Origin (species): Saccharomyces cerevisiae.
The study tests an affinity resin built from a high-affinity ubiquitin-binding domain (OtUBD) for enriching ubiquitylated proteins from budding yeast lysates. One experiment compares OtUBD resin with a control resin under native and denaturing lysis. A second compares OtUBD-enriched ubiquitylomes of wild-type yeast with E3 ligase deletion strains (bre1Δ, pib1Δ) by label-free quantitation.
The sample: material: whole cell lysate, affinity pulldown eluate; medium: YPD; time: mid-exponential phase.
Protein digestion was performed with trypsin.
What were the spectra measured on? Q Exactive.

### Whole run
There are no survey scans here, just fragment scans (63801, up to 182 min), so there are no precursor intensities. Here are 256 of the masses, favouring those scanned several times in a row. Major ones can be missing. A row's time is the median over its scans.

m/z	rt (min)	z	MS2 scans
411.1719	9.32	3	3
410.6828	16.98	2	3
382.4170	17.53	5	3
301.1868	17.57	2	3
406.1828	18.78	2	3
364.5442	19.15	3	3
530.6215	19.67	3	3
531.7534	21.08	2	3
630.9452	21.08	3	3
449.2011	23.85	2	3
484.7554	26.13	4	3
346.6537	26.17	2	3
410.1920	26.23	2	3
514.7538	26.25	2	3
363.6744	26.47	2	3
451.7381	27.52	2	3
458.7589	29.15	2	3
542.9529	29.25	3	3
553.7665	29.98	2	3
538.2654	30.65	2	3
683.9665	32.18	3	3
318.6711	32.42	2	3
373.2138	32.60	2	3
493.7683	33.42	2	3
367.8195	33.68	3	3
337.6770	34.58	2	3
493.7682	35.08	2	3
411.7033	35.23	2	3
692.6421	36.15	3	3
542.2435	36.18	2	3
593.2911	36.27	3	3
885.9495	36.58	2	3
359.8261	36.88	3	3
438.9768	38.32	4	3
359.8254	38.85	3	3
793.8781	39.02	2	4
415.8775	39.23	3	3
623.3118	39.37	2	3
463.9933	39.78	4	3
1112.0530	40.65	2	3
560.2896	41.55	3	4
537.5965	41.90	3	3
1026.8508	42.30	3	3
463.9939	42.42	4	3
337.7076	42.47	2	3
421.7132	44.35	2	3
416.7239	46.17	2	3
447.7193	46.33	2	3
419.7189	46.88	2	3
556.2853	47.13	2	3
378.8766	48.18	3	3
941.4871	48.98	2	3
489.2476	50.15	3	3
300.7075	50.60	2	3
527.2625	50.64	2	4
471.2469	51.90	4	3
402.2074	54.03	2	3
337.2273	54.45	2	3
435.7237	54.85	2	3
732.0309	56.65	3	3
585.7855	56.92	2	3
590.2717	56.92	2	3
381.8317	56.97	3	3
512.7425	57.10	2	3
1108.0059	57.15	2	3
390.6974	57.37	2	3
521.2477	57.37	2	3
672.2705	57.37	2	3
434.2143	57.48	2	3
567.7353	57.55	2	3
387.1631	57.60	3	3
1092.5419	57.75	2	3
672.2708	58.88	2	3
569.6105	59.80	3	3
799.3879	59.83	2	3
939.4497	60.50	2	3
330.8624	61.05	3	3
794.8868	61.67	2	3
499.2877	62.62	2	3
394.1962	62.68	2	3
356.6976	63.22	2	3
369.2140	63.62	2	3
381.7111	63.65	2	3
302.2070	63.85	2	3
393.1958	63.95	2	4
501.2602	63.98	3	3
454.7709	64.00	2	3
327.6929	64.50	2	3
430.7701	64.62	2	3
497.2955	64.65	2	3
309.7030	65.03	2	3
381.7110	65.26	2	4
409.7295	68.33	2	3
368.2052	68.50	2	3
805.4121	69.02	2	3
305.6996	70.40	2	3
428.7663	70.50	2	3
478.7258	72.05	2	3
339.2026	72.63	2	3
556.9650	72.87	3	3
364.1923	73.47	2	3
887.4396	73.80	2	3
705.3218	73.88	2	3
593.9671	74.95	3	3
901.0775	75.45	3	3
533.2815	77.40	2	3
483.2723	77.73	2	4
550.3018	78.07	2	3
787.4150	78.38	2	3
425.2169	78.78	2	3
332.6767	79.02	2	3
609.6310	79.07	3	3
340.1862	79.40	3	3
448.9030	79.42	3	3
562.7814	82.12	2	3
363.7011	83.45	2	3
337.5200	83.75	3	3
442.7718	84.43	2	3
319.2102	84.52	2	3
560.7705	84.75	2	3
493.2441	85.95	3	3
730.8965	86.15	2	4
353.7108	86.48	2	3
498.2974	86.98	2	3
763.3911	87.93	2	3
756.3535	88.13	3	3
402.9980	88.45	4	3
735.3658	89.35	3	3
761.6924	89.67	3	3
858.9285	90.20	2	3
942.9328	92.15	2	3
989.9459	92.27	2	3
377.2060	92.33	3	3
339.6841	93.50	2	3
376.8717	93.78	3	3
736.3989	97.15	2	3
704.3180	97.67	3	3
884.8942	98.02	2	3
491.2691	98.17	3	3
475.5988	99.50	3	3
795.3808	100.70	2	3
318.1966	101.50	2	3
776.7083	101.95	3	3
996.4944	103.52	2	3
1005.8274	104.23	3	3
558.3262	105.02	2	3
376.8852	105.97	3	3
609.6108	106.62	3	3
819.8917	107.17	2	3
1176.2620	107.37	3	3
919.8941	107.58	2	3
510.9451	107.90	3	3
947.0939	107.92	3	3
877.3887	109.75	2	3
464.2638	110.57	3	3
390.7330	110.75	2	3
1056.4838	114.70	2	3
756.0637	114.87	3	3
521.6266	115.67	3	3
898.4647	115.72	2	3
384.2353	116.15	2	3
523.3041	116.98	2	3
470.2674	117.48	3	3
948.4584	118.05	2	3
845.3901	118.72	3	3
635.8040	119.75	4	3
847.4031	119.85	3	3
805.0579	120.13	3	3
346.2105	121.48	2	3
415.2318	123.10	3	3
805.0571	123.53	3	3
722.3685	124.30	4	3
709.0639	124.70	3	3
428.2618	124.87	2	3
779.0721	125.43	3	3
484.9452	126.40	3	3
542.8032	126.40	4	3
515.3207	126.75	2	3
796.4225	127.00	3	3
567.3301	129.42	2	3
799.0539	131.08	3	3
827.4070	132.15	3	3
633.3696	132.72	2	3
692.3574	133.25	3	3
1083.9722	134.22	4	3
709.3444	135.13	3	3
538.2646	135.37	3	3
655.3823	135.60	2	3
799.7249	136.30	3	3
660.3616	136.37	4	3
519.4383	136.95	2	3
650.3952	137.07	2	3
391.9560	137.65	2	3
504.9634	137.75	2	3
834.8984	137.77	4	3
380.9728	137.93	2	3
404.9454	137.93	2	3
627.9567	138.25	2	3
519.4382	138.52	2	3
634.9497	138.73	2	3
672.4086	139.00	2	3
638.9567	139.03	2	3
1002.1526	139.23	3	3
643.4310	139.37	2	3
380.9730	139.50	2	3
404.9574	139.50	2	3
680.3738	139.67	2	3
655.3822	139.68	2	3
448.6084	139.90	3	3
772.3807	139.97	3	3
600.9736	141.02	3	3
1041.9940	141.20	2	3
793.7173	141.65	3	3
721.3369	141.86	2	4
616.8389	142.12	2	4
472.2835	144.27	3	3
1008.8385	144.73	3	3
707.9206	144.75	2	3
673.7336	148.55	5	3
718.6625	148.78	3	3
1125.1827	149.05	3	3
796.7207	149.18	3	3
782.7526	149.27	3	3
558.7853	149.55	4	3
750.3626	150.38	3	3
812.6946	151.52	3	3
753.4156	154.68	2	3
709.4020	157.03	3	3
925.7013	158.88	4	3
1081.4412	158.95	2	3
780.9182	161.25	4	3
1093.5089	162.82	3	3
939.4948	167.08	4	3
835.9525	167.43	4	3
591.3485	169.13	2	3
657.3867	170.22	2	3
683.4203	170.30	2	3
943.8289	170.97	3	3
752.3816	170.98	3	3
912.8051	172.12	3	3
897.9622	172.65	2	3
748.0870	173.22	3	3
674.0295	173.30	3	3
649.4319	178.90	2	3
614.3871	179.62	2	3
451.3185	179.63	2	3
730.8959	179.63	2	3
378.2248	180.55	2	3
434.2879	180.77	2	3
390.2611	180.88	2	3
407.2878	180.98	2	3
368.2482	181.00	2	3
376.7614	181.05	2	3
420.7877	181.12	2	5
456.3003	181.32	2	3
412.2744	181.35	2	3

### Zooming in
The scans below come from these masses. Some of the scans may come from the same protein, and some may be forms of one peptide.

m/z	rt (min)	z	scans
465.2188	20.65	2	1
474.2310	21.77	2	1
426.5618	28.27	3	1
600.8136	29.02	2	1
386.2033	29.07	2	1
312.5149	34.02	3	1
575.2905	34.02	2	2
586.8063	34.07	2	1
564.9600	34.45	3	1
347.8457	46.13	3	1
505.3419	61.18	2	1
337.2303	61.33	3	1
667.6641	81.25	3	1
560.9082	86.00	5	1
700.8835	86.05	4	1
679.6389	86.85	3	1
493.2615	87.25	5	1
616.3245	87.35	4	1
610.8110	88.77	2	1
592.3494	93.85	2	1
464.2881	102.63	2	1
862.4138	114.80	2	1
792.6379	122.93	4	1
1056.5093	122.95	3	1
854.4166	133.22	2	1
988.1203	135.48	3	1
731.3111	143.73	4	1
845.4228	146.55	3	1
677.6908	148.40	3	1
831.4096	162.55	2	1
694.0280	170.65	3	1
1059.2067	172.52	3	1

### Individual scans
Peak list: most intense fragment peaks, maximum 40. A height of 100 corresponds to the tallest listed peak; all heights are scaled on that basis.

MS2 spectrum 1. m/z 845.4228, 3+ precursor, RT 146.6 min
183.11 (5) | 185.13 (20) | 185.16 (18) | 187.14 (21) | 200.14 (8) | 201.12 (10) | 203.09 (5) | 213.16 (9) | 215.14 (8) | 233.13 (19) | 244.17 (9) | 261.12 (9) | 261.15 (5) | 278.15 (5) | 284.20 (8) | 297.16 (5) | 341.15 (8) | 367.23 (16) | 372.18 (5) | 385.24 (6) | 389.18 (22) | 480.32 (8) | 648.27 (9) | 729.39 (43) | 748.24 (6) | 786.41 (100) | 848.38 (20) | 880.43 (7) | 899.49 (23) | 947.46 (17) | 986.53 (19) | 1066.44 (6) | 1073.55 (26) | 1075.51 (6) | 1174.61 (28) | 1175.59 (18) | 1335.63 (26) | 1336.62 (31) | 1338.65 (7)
Annotated peaks:
729.39 y6
786.41 y7 +G
899.49 y8 +I
986.53 y9 +S
1073.55 y10 +S
1174.61 y11 +T
185.13 b2 +AL
284.20 b3 +V
385.24 b4 +T
367.23 b4-H2O
480.32 b5-H2O
183.11 internal-VT-H2O
185.16 internal-LV-CO
187.14 internal-TI-CO
201.12 internal-VT
213.16 internal-LV
215.14 internal-TI
341.15 internal-PNE
Candidate: ALVTISGNC[Methylthio]PNEITSSIGPNELTR with an M+2 precursor
Assignment confidence: 0.90

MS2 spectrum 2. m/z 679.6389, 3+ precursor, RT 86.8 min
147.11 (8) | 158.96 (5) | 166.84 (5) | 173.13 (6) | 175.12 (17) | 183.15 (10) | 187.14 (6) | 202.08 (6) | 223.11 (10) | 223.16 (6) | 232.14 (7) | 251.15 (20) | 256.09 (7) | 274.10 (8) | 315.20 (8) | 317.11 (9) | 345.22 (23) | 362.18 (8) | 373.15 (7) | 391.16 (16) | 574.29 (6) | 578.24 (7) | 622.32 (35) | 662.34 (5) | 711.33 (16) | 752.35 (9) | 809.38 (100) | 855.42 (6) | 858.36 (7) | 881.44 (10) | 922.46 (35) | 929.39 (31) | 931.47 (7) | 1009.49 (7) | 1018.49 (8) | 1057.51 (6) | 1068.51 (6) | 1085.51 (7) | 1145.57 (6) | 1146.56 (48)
Annotated peaks:
147.11 y1 +K
711.33 y6
881.44 y8 +AV
1009.49 y9 +Q
251.15 b2 +HL
578.24 b9++
362.18 b3-H2O
223.16 a2
Candidate: HLEPHTC[Methylthio]YQAVYENASK with an M+1 precursor
Assignment confidence: 0.90

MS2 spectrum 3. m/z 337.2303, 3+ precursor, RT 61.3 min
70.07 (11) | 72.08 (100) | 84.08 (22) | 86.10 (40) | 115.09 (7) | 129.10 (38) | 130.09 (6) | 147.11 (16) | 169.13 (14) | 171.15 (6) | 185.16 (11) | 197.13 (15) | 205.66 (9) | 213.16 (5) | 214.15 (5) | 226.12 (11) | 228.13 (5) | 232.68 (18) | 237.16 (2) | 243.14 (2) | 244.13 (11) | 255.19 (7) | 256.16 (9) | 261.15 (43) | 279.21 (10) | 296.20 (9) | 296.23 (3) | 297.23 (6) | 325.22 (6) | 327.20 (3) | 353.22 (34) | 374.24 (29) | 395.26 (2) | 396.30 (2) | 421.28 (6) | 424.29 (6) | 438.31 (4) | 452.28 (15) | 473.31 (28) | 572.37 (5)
Annotated peaks:
147.11 y1 +K
261.15 y2 +N
374.24 y3 +I
473.31 y4 +V
237.16 y4++
572.37 y5 +V
438.31 b4
129.10 y1-H2O
130.09 y1-NH3
243.14 y2-H2O
244.13 y2-NH3
421.28 b4-NH3
169.13 internal-PV-CO
185.16 internal-VI-CO
197.13 internal-PV
213.16 internal-VI
228.13 internal-IN
296.20 internal-PVV
325.22 internal-KPV
327.20 internal-VIN
395.26 internal-PVVV
424.29 internal-KPVV
70.07 Imm-P
72.08 Imm-V
84.08 Imm-K-NH3
86.10 Imm-L/I
Candidate: IKPVVVINK
Assignment confidence: 0.99

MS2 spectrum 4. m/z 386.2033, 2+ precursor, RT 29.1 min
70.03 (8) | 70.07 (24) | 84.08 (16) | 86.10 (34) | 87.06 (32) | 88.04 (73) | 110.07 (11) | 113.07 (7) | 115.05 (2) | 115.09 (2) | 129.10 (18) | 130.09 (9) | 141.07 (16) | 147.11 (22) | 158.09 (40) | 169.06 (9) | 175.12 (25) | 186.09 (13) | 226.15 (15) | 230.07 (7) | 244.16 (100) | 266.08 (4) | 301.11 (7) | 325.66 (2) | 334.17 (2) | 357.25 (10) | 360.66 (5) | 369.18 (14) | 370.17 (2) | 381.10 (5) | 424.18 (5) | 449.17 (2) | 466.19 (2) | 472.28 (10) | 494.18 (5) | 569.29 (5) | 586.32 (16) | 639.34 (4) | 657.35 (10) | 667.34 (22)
Annotated peaks:
147.11 y1 +K
244.16 y2 +P
357.25 y3 +L
472.28 y4 +D
586.32 y5 +N
657.35 y6 +A
186.09 b2 +NA
129.10 y1-H2O
130.09 y1-NH3
226.15 y2-H2O
569.29 y5-NH3
639.34 y6-H2O
169.06 b2-NH3
87.06 a1
158.09 a2
230.07 internal-ND
301.11 internal-AND
70.07 Imm-P
84.08 Imm-K-NH3
86.10 Imm-L/I
88.04 Imm-D
Candidate: NANDLPK
Assignment confidence: 0.99

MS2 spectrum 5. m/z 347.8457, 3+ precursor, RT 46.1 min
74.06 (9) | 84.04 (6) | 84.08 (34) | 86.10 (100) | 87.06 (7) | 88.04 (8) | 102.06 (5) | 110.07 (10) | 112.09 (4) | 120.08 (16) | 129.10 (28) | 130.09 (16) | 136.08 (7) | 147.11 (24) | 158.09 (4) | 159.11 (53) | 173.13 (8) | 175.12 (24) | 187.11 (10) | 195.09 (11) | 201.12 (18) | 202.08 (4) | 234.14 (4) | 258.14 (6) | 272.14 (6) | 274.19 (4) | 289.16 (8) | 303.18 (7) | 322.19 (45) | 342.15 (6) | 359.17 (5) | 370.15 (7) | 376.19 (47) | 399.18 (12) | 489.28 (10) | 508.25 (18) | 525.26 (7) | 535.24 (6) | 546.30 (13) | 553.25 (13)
Annotated peaks:
175.12 y1 +R
289.16 y2 +N
376.19 y3 +S
489.28 y4 +L
546.30 y5 +G
195.09 b2 +GH
342.15 b3 +F
399.18 b4 +G
553.25 b6 +PG
158.09 y1-NH3
272.14 y2-NH3
359.17 y3-NH3
535.24 b6-H2O
525.26 a6
173.13 internal-LS-CO
201.12 internal-LS
202.08 internal-SN
258.14 internal-GLS
86.10 Imm-L/I
87.06 Imm-N
110.07 Imm-H
112.09 Imm-R-NH3
120.08 Imm-F
Candidate: GHFGPGLSNR
Assignment confidence: 0.99

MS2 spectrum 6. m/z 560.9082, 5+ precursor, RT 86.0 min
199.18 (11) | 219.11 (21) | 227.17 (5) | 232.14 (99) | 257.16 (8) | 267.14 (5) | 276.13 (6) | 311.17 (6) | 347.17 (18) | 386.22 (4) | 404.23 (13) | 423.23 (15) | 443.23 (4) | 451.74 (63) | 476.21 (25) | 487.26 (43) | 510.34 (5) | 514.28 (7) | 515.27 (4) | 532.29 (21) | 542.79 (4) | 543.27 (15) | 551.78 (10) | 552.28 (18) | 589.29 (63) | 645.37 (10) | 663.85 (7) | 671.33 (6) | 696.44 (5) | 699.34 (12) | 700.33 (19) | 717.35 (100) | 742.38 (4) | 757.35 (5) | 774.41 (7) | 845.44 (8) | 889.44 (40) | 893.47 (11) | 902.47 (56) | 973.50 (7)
Annotated peaks:
510.34 y4
696.44 y6 +SV
Candidate: PIKETDKEVVLTHPADETTSVHILK
Assignment confidence: 0.60

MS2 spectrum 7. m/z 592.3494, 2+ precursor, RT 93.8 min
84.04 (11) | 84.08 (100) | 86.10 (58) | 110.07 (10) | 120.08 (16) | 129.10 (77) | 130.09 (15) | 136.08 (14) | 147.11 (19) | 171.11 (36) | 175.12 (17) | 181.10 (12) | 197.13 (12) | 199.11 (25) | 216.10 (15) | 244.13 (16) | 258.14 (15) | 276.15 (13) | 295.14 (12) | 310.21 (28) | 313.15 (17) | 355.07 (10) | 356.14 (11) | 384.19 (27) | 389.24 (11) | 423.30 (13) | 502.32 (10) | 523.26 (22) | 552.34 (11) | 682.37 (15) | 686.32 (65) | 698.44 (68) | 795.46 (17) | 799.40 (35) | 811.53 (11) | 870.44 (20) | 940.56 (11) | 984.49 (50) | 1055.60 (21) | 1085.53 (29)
Annotated peaks:
147.11 y1 +K
276.15 y2 +E
389.24 y3 +L
502.32 y4 +L
698.44 y6 +PV
811.53 y7 +I
940.56 y8 +E
1055.60 y9 +D
244.13 b2 +KD
682.37 b6
795.46 b7 +L
129.10 y1-H2O
130.09 y1-NH3
258.14 y2-H2O
356.14 b3-NH3
310.21 internal-IPV
423.30 internal-IPVL
552.34 internal-PVLLE
84.04 Imm-E-H2O
84.08 Imm-K-NH3
86.10 Imm-L/I
Candidate: KDEIPVLLEK
Assignment confidence: 0.99

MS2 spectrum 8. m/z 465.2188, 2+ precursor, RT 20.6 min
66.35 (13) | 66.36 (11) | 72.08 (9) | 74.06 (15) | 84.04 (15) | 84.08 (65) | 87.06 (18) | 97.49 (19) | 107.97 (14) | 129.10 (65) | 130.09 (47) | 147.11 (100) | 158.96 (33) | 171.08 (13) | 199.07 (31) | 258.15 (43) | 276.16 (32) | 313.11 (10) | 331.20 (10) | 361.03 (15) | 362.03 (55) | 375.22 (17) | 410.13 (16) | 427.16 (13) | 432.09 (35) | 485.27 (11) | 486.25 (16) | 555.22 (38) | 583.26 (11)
Annotated peaks:
147.11 y1 +K
276.16 y2 +E
375.22 y3 +V
199.07 b2 +[Gln->pyro-Glu]-QS
313.11 b3 +N
427.16 b4 +N
555.22 b5 +Q
129.10 y1-H2O
130.09 y1-NH3
258.15 y2-H2O
485.27 y4-H2O
486.25 y4-NH3
410.13 b4-NH3
84.04 a1
171.08 a2
72.08 Imm-V
84.08 Imm-K-NH3
87.06 Imm-N
Candidate: [Gln->pyro-Glu]-QSNNQVEK
Assignment confidence: 0.99

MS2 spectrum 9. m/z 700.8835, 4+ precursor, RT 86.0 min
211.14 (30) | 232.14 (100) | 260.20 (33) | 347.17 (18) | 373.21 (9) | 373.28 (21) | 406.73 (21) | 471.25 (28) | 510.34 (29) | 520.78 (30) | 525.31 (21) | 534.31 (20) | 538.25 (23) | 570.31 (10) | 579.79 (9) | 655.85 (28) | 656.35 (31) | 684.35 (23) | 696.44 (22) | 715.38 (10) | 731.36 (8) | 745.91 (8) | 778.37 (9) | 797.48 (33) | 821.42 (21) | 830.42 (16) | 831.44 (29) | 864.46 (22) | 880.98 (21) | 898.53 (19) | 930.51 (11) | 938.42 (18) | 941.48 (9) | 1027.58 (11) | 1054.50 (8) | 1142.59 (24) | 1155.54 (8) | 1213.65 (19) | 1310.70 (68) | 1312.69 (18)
Annotated peaks:
260.20 y2 +LK
373.28 y3 +I
510.34 y4 +H
696.44 y6 +SV
797.48 y7 +T
898.53 y8 +T
1027.58 y9 +E
1142.59 y10 +D
1213.65 y11 +A
1310.70 y12 +P
655.85 y12++
831.44 y15++ +LTH
880.98 y16++ +V
930.51 y17++ +V
821.42 y22+++
211.14 b2 +PI
684.35 b6
406.73 b7++ +K
941.48 b8 +E
471.25 b8++
520.78 b9++ +V
570.31 b10++ +V
745.91 b13++ +LTH
731.36 b20+++
715.38 y13-H2O++
656.35 y12++ iso1
Candidate: PIKETDKEVVLTHPADETTSVHILK
Assignment confidence: 0.99

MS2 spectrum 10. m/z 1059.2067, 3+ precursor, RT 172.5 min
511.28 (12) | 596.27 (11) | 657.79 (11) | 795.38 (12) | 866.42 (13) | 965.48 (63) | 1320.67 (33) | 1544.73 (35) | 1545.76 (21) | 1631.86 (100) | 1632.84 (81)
Annotated peaks:
795.38 y7
866.42 y8 +A
965.48 y9 +V
1320.67 y12 +QNI
1631.86 y15 +PTL
1544.73 b16
657.79 b14-H2O++
Candidate: AAPESEKDTSATSGIVPTLQNIVATVTLGC[Methylthio]R
Assignment confidence: 0.60

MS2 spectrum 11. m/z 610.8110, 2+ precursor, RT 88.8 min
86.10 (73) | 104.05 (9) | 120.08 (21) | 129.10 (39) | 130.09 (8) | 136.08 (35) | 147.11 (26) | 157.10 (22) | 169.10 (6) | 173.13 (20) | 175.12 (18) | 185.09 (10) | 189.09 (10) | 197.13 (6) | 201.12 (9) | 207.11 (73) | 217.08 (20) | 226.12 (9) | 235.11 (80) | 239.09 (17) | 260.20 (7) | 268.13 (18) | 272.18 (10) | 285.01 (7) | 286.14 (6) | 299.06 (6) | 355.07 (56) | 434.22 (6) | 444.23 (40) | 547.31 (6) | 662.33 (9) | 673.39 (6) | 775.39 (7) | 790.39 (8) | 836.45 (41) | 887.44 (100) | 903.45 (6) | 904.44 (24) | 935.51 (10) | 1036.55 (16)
Annotated peaks:
147.11 y1 +K
434.22 y4 +ESA
547.31 y5 +L
662.33 y6 +D
790.39 y7 +Q
887.44 y8 +P
444.23 y8++
235.11 b2 +SF
129.10 y1-H2O
130.09 y1-NH3
201.12 y2-NH3
207.11 a2
189.09 internal-ES-CO
197.13 internal-VP
217.08 internal-ES
226.12 internal-PQ
86.10 Imm-L/I
120.08 Imm-F
Candidate: SFVPQDLESAK
Assignment confidence: 0.99
Further peaks fit a co-eluting peptide: SPTVYDNAILK/2 at m/z 610.83, with b2 185.09, y2 260.20, b3 286.14, y6 673.39, y7 836.45, y8 935.51

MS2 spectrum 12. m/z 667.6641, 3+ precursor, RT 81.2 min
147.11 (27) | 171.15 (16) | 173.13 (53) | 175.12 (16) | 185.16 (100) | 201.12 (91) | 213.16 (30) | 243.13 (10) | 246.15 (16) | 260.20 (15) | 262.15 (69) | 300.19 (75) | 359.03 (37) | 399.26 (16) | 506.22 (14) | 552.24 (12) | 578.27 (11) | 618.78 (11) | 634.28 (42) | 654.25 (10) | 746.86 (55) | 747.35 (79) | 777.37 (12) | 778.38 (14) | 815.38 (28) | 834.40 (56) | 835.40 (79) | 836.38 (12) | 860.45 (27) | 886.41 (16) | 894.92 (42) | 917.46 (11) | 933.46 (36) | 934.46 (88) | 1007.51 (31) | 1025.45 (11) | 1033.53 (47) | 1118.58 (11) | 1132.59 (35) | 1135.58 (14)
Annotated peaks:
175.12 y1 +R
262.15 y2 +S
506.22 y4 +ED
634.28 y5 +Q
747.35 y6 +L
860.45 y7 +L
1007.51 y8 +F
1135.58 y9 +Q
894.92 y15++
213.16 b2 +VL
886.41 y15-NH3++
185.16 a2
Candidate: VLNSNSNHQFLLQEDSR
Assignment confidence: 0.99

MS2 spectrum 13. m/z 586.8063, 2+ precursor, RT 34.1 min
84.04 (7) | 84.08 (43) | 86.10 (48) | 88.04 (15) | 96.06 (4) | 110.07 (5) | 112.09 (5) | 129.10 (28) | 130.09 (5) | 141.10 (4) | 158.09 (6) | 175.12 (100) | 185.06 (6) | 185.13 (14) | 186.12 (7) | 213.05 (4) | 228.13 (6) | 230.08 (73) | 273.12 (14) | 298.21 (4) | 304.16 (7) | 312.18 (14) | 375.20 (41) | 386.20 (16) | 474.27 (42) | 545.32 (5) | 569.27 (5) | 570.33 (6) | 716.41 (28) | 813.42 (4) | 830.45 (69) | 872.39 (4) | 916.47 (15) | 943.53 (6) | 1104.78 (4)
Annotated peaks:
175.12 y1 +R
304.16 y2 +E
375.20 y3 +A
474.27 y4 +V
716.41 y5 +K[GG]
830.45 y6 +N
943.53 y7 +I
230.08 b2 +DN
158.09 y1-NH3
813.42 y6-NH3
213.05 b2-NH3
88.04 a1
228.13 internal-NI
84.04 Imm-E-H2O
86.10 Imm-L/I
112.09 Imm-R-NH3
Candidate: DNINK[GG]VAER
Assignment confidence: 0.90

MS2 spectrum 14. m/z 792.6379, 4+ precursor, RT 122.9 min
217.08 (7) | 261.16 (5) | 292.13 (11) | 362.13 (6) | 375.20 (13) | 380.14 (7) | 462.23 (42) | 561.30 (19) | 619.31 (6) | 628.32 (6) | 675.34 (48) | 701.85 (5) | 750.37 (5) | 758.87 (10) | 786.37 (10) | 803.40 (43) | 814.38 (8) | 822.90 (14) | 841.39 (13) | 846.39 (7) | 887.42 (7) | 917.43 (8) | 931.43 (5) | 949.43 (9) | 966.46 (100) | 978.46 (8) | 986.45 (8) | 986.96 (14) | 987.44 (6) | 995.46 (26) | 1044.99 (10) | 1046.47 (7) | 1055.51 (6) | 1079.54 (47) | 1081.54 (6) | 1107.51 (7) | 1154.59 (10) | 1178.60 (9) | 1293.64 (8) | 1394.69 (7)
Annotated peaks:
375.20 y3 +AER
462.23 y4 +S
561.30 y5 +V
675.34 y6 +N
803.40 y7 +Q
966.46 y8 +Y
1079.54 y9 +I
1293.64 y11 +DV
1394.69 y12 +T
217.08 b2 +ES
380.14 b3 +Y
1055.51 b9
1154.59 b10 +V
628.32 b11++ +T
701.85 b12++ +F
758.87 b13++ +N
822.90 b14++ +Q
887.42 b15++ +E
995.46 b17++ +TD
1044.99 b18++ +V
786.37 y7-NH3
949.43 y8-NH3
362.13 b3-H2O
841.39 b7-H2O
619.31 b11-H2O++
814.38 b14-NH3++
986.45 b17-H2O++
292.13 internal-YQ
986.96 b17-H2O++ iso1
Candidate: ESYVDKHPVVTFNQETDVIYQNVSAER
Assignment confidence: 0.99

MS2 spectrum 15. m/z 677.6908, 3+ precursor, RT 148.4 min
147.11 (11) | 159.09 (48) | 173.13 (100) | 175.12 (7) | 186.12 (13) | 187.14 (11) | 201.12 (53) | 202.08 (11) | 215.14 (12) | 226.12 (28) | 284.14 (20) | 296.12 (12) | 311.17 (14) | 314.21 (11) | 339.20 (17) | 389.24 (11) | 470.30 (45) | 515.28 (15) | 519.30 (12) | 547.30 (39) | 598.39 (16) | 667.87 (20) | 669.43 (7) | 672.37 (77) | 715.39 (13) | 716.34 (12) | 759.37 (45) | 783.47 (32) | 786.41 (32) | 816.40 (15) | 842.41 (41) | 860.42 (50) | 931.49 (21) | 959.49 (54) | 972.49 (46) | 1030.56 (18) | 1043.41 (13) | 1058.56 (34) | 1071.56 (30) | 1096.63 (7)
Annotated peaks:
147.11 y1 +K
389.24 y3 +IE
672.37 y5 +PW
786.41 y6 +N
972.49 y7 +W
1071.56 y8 +V
547.30 b4
759.37 b6 +PD
860.42 b7 +T
959.49 b8 +V
1058.56 b9 +V
842.41 b7-H2O
519.30 a4
931.49 a8
1030.56 a9
173.13 internal-TV-CO
201.12 internal-TV
284.14 internal-PW
159.09 Imm-W
Candidate: RYNLPDTVVWNPWIEK with an M+1 precursor
Assignment confidence: 0.99

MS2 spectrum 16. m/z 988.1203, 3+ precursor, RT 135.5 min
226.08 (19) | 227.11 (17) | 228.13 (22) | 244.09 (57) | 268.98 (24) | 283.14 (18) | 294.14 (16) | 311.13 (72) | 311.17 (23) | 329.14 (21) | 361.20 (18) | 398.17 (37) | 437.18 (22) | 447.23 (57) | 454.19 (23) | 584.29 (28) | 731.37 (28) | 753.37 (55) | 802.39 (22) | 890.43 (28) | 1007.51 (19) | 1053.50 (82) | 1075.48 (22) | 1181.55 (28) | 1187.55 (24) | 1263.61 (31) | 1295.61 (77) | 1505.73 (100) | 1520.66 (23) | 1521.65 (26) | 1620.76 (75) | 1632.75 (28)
Annotated peaks:
447.23 y3 +NWK
584.29 y4 +H
731.37 y5 +F
802.39 y6 +A
1187.55 y9 +QEQ
1520.66 y12 +AM[Oxidation]D
329.14 b4
311.13 b4-H2O
398.17 b5-H2O
Candidate: EAGASGVELWSQVQAM[Oxidation]DQEQAFHNWK
Assignment confidence: 0.90

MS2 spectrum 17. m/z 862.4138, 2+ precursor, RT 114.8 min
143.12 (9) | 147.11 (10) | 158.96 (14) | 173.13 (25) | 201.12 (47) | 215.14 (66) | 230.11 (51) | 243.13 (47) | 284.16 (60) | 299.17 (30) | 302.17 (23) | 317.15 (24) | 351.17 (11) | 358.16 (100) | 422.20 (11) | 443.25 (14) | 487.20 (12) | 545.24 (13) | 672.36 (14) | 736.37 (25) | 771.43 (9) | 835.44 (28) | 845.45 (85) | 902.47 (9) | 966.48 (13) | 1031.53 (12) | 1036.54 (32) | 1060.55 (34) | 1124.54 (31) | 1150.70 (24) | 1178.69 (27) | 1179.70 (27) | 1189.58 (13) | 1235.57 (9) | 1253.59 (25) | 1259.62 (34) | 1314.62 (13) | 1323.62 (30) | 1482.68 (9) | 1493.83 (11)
Annotated peaks:
147.11 y1 +K
351.17 y3 +GM[Oxidation]
422.20 y4 +A
736.37 y7 +SNL
835.44 y8 +V
966.48 y9 +M
1124.54 y11 +GT
1253.59 y12 +E
243.13 b2 +IE
358.16 b3 +D
771.43 y8-CH4SO
902.47 y9-CH4SO
1060.55 y11-CH4SO
1189.58 y12-CH4SO
1235.57 y12-H2O
215.14 a2
299.17 internal-NLA
487.20 internal-EDIE
Candidate: IEDIEGTMVSNLAGM[Oxidation]K
Assignment confidence: 0.99

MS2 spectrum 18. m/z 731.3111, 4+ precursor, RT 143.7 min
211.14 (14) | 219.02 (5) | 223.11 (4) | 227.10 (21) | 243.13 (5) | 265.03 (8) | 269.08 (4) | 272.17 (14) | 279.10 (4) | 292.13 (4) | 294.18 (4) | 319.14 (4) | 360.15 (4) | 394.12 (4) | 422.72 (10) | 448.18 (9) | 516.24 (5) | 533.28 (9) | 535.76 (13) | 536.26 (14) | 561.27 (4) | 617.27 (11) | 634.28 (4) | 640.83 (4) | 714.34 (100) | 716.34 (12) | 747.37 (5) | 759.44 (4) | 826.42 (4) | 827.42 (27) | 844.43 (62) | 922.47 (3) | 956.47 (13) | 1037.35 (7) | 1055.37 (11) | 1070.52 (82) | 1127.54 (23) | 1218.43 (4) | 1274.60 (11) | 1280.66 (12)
Annotated peaks:
294.18 y2 +FK
747.37 y6
844.43 y7 +P
422.72 y7++
1070.52 y9 +PE
535.76 y9++
1280.66 y11 +PL
640.83 y11++
265.03 b2 +C[Methylthio]D
1055.37 b9
1218.43 b10 +Y
826.42 y7-H2O
211.14 internal-PL
227.10 internal-PE
292.13 internal-YQ
360.15 internal-PFD
394.12 internal-C[Methylthio]FP
536.26 y9++ iso1
Candidate: C[Methylthio]DTDKPFDSYQC[Methylthio]FPLPEPSQTHFK
Assignment confidence: 0.90

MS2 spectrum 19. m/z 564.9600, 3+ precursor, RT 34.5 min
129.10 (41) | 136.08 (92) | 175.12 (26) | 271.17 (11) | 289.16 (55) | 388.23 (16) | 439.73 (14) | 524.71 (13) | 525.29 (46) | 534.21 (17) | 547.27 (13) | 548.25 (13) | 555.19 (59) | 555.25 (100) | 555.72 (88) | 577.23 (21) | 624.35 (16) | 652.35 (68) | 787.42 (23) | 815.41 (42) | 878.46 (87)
Annotated peaks:
175.12 y1 +R
289.16 y2 +N
388.23 y3 +V
525.29 y4 +H
878.46 y7 +PQQ
439.73 y7++
652.35 b6
815.41 b7 +Y
129.10 a2
624.35 a6
787.42 a7
136.08 Imm-Y
Candidate: GVRPNQYPQQHVNR
Assignment confidence: 0.90

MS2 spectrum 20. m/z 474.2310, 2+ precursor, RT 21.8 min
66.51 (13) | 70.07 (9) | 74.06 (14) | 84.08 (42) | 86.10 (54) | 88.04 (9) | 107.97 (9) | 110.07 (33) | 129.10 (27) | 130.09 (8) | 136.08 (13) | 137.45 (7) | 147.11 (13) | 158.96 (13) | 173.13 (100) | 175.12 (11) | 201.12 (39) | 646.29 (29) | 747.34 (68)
Annotated peaks:
175.12 y1 +R
646.29 y6
747.34 y7 +T
201.12 b2 +SL
173.13 a2
74.06 Imm-T
86.10 Imm-L/I
88.04 Imm-D
Candidate: SLTGNGQDR
Assignment confidence: 0.90

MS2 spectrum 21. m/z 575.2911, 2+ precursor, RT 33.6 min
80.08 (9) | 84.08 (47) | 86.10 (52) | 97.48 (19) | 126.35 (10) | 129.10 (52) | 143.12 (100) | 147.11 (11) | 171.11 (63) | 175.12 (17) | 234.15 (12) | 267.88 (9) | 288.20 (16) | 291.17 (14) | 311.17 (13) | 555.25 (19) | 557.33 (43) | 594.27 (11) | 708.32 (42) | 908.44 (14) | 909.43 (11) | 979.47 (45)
Annotated peaks:
147.11 y1 +K
234.15 y2 +S
291.17 y3 +G
594.27 y6 +STN[Deamidated]
708.32 y7 +N
908.44 y9 +SI
979.47 y10 +A
171.11 b2 +AV
129.10 y1-H2O
311.17 b4-H2O
143.12 a2
84.08 Imm-K-NH3
86.10 Imm-L/I
Candidate: AVASINSTN[Deamidated]GSK
Assignment confidence: 0.95

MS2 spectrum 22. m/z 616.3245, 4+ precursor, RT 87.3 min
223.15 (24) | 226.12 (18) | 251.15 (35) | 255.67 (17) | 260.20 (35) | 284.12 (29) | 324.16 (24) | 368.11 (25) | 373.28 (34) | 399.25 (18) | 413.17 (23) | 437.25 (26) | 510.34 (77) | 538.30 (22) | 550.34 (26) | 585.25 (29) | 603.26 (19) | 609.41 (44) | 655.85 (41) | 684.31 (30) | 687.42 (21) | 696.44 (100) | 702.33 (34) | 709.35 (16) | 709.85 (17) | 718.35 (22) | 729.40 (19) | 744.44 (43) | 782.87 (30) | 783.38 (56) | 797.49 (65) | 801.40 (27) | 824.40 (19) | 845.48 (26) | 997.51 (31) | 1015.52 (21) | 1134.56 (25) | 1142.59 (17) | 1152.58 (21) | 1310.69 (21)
Compared with scan 9, the neutral mass is about 338.24 Da lighter. Shared peaks include that scan's y2, y3, y4, y6, y7, y10, y12 and y12++. Shifted by that mass: that scan's b8 to 603.26 (b5 here).
Annotated peaks:
260.20 y2 +LK
373.28 y3 +I
510.34 y4 +H
255.67 y4++
609.41 y5 +V
696.44 y6 +S
797.49 y7 +T
399.25 y7++
1142.59 y10 +DET
1310.69 y12 +PA
655.85 y12++
603.26 b5
702.33 b6 +V
801.40 b7 +V
1152.58 b10 +LTH
718.35 b13++ +PAD
782.87 b14++ +E
585.25 b5-H2O
684.31 b6-H2O
783.38 b7-H2O
997.51 b9-H2O
1134.56 b10-H2O
709.35 b13-H2O++
824.40 b15-H2O++
223.15 internal-HI-CO
251.15 internal-HI
284.12 internal-PAD
413.17 internal-PADE
437.25 internal-SVHI
709.85 b13-H2O++ iso1
Candidate: ETDKEVVLTHPADETTSVHILK
Assignment confidence: 0.99

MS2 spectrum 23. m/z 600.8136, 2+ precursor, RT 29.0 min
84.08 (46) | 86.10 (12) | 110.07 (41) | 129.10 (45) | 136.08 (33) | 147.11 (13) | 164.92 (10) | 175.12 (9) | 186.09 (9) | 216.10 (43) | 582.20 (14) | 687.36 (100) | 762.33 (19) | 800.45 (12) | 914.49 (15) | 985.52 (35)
Annotated peaks:
147.11 y1 +K
687.36 y6
800.45 y7 +L
914.49 y8 +N
985.52 y9 +A
216.10 b2 +TN
129.10 y1-H2O
186.09 internal-NA
84.08 Imm-K-NH3
86.10 Imm-L/I
Candidate: TNANLPEGEKK
Assignment confidence: 0.99

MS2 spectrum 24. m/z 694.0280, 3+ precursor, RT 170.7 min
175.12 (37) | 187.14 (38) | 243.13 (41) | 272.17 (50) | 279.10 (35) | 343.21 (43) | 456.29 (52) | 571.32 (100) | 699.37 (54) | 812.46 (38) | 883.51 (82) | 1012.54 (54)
Annotated peaks:
175.12 y1 +R
272.17 y2 +P
343.21 y3 +A
456.29 y4 +L
571.32 y5 +D
699.37 y6 +Q
812.46 y7 +L
1012.54 y9 +EA
279.10 b2 +YD
243.13 internal-LE
Candidate: YDLYESAILEALQDLAPR
Assignment confidence: 0.99

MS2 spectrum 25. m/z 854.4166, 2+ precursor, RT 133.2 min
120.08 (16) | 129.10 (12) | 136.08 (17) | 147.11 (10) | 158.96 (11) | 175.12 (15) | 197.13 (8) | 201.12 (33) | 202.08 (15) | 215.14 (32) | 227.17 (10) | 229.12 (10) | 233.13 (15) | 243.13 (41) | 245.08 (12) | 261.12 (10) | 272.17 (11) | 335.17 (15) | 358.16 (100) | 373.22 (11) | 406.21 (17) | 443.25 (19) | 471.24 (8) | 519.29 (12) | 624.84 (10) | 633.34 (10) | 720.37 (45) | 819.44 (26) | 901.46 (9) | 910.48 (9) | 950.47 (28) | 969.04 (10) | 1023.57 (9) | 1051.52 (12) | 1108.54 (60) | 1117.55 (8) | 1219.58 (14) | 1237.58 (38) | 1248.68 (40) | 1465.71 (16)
Against scan 17, the neutral mass is about 15.99 Da lighter. Shared peaks include scan 17's b2, b3 and y1. Moved by the same mass: scan 17's y3 to 335.17, y4 to 406.21, y7 to 720.37, y8 to 819.44, y9 to 950.47.
Annotated peaks:
147.11 y1 +K
335.17 y3 +GM
406.21 y4 +A
519.29 y5 +L
633.34 y6 +N
720.37 y7 +S
819.44 y8 +V
950.47 y9 +M
1051.52 y10 +T
1108.54 y11 +G
1237.58 y12 +E
1465.71 y14 +DI
243.13 b2 +IE
358.16 b3 +D
471.24 b4 +I
129.10 y1-H2O
261.12 y2-NH3
1219.58 y12-H2O
215.14 a2
443.25 a4
201.12 internal-DI-CO
202.08 internal-SN
229.12 internal-DI
245.08 internal-ED
Candidate: IEDIEGTMVSNLAGMK
Assignment confidence: 0.99

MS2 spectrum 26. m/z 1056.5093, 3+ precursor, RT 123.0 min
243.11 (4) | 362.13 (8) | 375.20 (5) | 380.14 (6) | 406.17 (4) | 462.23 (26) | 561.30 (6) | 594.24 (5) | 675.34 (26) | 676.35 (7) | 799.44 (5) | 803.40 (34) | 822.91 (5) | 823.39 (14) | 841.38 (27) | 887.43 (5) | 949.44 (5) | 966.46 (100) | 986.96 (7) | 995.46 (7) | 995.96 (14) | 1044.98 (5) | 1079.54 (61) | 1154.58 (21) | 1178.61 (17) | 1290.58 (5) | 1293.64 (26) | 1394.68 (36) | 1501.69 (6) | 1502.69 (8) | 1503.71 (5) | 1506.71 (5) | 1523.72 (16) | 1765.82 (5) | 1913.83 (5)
The same neutral mass as scan 14, at another charge and at about the same time. The peaks in common include that scan's y4, y5, y6, y7, y8, y9, y11 and y12.
Annotated peaks:
375.20 y3 +AER
462.23 y4 +S
561.30 y5 +V
675.34 y6 +N
803.40 y7 +Q
966.46 y8 +Y
1079.54 y9 +I
1178.61 y10 +V
1293.64 y11 +D
1394.68 y12 +T
1523.72 y13 +E
1765.82 y15 +NQ
380.14 b3 +ESY
594.24 b5 +VD
1154.58 b10
822.91 b14++
887.43 b15++ +E
995.46 b17++ +TD
1044.98 b18++ +V
949.44 y8-NH3
1506.71 y13-NH3
362.13 b3-H2O
841.38 b7-H2O
986.96 b17-NH3++
243.11 internal-NQ
406.17 internal-YQN
995.96 b17++ iso1
Candidate: ESYVDKHPVVTFNQETDVIYQNVSAER
Assignment confidence: 0.99

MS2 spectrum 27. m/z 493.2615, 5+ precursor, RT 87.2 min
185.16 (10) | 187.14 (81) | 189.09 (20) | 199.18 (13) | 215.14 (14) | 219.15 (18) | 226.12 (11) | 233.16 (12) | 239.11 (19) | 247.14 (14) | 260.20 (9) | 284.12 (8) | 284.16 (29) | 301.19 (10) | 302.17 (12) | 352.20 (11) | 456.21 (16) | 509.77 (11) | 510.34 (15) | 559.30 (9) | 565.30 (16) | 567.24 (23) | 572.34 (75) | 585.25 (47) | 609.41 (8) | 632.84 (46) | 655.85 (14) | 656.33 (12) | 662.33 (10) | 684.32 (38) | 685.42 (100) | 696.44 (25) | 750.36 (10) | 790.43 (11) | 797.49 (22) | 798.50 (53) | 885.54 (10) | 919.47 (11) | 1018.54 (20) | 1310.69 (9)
The same neutral mass as scan 22, in a different charge state and at about the same time. Recurring here: that scan's y2, y4, y5, y6, y7, y12 and y12++.
Annotated peaks:
260.20 y2 +LK
187.14 y3++ +I
510.34 y4 +H
609.41 y5 +V
696.44 y6 +S
797.49 y7 +T
1310.69 y12
655.85 y12++
456.21 b4-H2O
585.25 b5-H2O
684.32 b6-H2O
284.12 internal-PAD
352.20 internal-LTH
Candidate: ETDKEVVLTHPADETTSVHILK
Assignment confidence: 0.90

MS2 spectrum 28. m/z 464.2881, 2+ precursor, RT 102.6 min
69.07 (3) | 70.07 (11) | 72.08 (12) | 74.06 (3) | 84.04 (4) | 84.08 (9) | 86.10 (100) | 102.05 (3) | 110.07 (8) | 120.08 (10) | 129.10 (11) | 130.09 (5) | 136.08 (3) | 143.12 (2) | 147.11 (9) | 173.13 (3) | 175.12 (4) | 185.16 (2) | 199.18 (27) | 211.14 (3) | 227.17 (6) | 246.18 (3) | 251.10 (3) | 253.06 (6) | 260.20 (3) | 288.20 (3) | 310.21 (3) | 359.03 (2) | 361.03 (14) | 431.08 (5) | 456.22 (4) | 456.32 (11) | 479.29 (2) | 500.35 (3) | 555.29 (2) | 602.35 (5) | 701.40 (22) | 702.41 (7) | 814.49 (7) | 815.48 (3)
Annotated peaks:
147.11 y1 +K
246.18 y2 +V
456.32 y4 +PL
701.40 y7 +GGM
814.49 y8 +L
227.17 b2 +IL
129.10 y1-H2O
130.09 y1-NH3
199.18 a2
211.14 internal-PL
310.21 internal-PLV
70.07 Imm-P
72.08 Imm-V
84.08 Imm-K-NH3
86.10 Imm-L/I
Candidate: ILGGMPLVK
Assignment confidence: 0.99

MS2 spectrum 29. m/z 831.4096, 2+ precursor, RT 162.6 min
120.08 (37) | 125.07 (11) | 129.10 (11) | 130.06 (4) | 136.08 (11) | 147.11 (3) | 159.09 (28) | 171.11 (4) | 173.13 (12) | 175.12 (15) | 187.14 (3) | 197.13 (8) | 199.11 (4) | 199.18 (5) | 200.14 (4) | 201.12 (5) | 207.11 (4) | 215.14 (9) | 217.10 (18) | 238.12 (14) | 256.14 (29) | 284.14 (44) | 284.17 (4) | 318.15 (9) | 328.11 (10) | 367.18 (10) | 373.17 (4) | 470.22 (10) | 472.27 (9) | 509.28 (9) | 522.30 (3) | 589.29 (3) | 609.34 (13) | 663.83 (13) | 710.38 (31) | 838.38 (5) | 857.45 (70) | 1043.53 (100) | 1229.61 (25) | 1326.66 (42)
Annotated peaks:
175.12 y1 +R
522.30 y4 +LYA
609.34 y5 +S
710.38 y6 +T
857.45 y7 +F
1043.53 y8 +W
1229.61 y9 +W
1326.66 y10 +P
663.83 y10++
217.10 b2-H2O
318.15 b3-H2O
207.11 a2
171.11 internal-TP-CO
173.13 internal-SL-CO
199.11 internal-TP
201.12 internal-SL
256.14 internal-PW-CO
284.14 internal-PW
373.17 internal-WW
470.22 internal-PWW
120.08 Imm-F
136.08 Imm-Y
159.09 Imm-W
Candidate: FSTPWWFTSLYAR
Assignment confidence: 0.99

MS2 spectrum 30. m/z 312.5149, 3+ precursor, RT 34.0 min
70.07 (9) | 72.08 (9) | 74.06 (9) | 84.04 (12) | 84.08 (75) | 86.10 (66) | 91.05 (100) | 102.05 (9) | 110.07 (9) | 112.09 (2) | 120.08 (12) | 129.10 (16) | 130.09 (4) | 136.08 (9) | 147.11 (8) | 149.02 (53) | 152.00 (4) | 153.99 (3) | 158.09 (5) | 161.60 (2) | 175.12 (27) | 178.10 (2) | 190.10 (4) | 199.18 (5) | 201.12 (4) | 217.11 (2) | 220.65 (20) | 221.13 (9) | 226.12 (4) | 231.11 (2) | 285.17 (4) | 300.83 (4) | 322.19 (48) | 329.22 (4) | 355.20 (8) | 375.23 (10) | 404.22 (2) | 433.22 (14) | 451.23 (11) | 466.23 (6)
Annotated peaks:
175.12 y1 +R
322.19 y2 +F
161.60 y2++
451.23 y3 +E
226.12 y3++
404.22 y6++ +KDL
129.10 b2++ +KK
158.09 y1-NH3
433.22 y3-H2O
217.11 y3-H2O++
355.20 b3-NH3
178.10 b3-NH3++
84.04 Imm-E-H2O
84.08 Imm-K-NH3
86.10 Imm-L/I
102.05 Imm-E
112.09 Imm-R-NH3
120.08 Imm-F
Candidate: KKDLEFR
Assignment confidence: 0.99

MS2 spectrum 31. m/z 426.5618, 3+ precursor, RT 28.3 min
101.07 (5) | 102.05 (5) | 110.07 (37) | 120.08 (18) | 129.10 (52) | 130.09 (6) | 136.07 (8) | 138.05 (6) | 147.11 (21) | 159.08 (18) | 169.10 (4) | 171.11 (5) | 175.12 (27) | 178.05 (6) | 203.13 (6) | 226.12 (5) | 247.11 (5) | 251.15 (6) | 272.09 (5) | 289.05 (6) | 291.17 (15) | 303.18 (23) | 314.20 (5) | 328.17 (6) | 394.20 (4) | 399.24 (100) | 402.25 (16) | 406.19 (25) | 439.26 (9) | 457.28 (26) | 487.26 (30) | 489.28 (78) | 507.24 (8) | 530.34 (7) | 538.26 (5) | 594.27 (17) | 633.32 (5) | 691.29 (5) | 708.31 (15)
Compared with scan 21, the neutral mass is about 128.10 Da heavier. Recurring here: that scan's y1, y3, y6 and y7.
Annotated peaks:
147.11 y1 +K
291.17 y3 +GS
406.19 y4 +N[Deamidated]
507.24 y5 +T
594.27 y6 +S
708.31 y7 +N
457.28 b5
129.10 y1-H2O
130.09 y1-NH3
691.29 y7-NH3
439.26 b5-H2O
Candidate: KAVASINSTN[Deamidated]GSK
Assignment confidence: 0.99

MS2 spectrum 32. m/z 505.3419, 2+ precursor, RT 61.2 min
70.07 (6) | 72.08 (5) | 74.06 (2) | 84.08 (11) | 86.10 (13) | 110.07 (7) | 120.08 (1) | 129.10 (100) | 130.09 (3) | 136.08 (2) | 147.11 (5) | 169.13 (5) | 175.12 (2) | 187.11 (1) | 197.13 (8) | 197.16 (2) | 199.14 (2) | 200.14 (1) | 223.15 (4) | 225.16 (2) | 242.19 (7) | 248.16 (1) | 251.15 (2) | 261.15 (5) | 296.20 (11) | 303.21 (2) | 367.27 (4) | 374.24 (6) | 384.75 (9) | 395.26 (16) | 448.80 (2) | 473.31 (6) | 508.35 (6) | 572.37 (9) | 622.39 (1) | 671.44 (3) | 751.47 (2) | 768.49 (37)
Same neutral mass as scan 3, in a different charge state and at about the same time. Shared peaks include scan 3's y1, y2, y3, y4 and y5.
Annotated peaks:
147.11 y1 +K
261.15 y2 +N
374.24 y3 +I
473.31 y4 +V
572.37 y5 +V
671.44 y6 +V
768.49 y7 +P
384.75 y7++
448.80 y8++ +K
242.19 b2 +IK
129.10 y1-H2O
130.09 y1-NH3
751.47 y7-NH3
225.16 b2-NH3
296.20 internal-PVV
395.26 internal-PVVV
508.35 internal-PVVVI
622.39 internal-PVVVIN
70.07 Imm-P
72.08 Imm-V
84.08 Imm-K-NH3
86.10 Imm-L/I
Candidate: IKPVVVINK
Assignment confidence: 0.99

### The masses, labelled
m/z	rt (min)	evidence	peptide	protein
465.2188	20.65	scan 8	[Gln->pyro-Glu]-QSNNQVEK	SSS1
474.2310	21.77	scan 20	SLTGNGQDR	GPI16
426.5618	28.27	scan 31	KAVASINSTN[Deamidated]GSK	HFD1
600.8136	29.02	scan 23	TNANLPEGEKK	THR4
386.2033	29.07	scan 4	NANDLPK	EFT1
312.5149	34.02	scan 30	KKDLEFR	HFD1
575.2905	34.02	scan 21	AVASINSTN[Deamidated]GSK	HFD1
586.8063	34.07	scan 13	DNINK[GG]VAER	SNC2 (or a close relative)
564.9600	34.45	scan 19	GVRPNQYPQQHVNR	MSB1
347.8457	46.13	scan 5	GHFGPGLSNR	DFM1
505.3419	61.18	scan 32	IKPVVVINK	EFT1
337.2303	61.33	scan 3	IKPVVVINK	EFT1
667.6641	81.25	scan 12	VLNSNSNHQFLLQEDSR	HSL7
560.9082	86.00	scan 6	PIKETDKEVVLTHPADETTSVHILK (uncertain)	YMR099C, if the peptide is right
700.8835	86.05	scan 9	PIKETDKEVVLTHPADETTSVHILK	YMR099C
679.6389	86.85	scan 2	HLEPHTC[Methylthio]YQAVYENASK with an M+1 precursor	PSD1
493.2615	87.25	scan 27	ETDKEVVLTHPADETTSVHILK	YMR099C
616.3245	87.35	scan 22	ETDKEVVLTHPADETTSVHILK	YMR099C
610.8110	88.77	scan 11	SFVPQDLESAK	MSB1
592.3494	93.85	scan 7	KDEIPVLLEK	EFT1
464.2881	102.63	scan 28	ILGGMPLVK	PSD1
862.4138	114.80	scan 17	IEDIEGTMVSNLAGM[Oxidation]K	YMR099C
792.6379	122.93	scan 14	ESYVDKHPVVTFNQETDVIYQNVSAER	YMR099C
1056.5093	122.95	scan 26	ESYVDKHPVVTFNQETDVIYQNVSAER	YMR099C
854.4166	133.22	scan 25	IEDIEGTMVSNLAGMK	YMR099C
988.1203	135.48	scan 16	EAGASGVELWSQVQAM[Oxidation]DQEQAFHNWK	GPI16
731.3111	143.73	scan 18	C[Methylthio]DTDKPFDSYQC[Methylthio]FPLPEPSQTHFK	GPI16
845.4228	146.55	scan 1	ALVTISGNC[Methylthio]PNEITSSIGPNELTR with an M+2 precursor	SAP185
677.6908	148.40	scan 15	RYNLPDTVVWNPWIEK with an M+1 precursor	YMR099C
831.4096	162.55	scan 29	FSTPWWFTSLYAR	DFM1
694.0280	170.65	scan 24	YDLYESAILEALQDLAPR	HSL7
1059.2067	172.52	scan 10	AAPESEKDTSATSGIVPTLQNIVATVTLGC[Methylthio]R (uncertain)	SPT15, if the peptide is right

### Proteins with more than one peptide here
- Scans 2 and 28: 2 peptides of Phosphatidylserine decarboxylase proenzyme 1, mitochondrial (PSD1, P39006). These scans cover residues 427-452 of its 500 residues.
- Scans 3, 4, 7 and 32: 3 peptides of Elongation factor 2 (EFT1, P32324). These scans cover residues 151-159, 293-302 and 497-503 of its 842 residues.
- Scans 5 and 29: 2 peptides of DER1-like family member protein 1 (DFM1, Q12743). These scans cover residues 105-114 and 244-256 of its 341 residues.
- Scans 9, 14, 15, 17, 22, 25, 26 and 27: 5 peptides of Glucose-6-phosphate 1-epimerase (YMR099C, Q03161). These scans cover residues 2-26, 164-179, 187-213 and 229-244 of its 297 residues. Scan 6 may belong here too.
- Scans 11 and 19: 2 peptides of Morphogenesis-related protein MSB1 (MSB1, P21339). These scans cover residues 282-292 and 1019-1032 of its 1137 residues.
- Scans 12 and 24: 2 peptides of Protein arginine N-methyltransferase HSL7 (HSL7, P38274). These scans cover residues 312-328 and 355-372 of its 827 residues.
- Scans 16, 18 and 20: 3 peptides of GPI transamidase component GPI16 (GPI16, P38875). These scans cover residues 120-145, 290-313 and 400-408 of its 610 residues.
- Scans 21, 30 and 31: 3 peptides of Fatty aldehyde dehydrogenase HFD1 (HFD1, Q04458). These scans cover residues 43-49 and 321-333 of its 532 residues.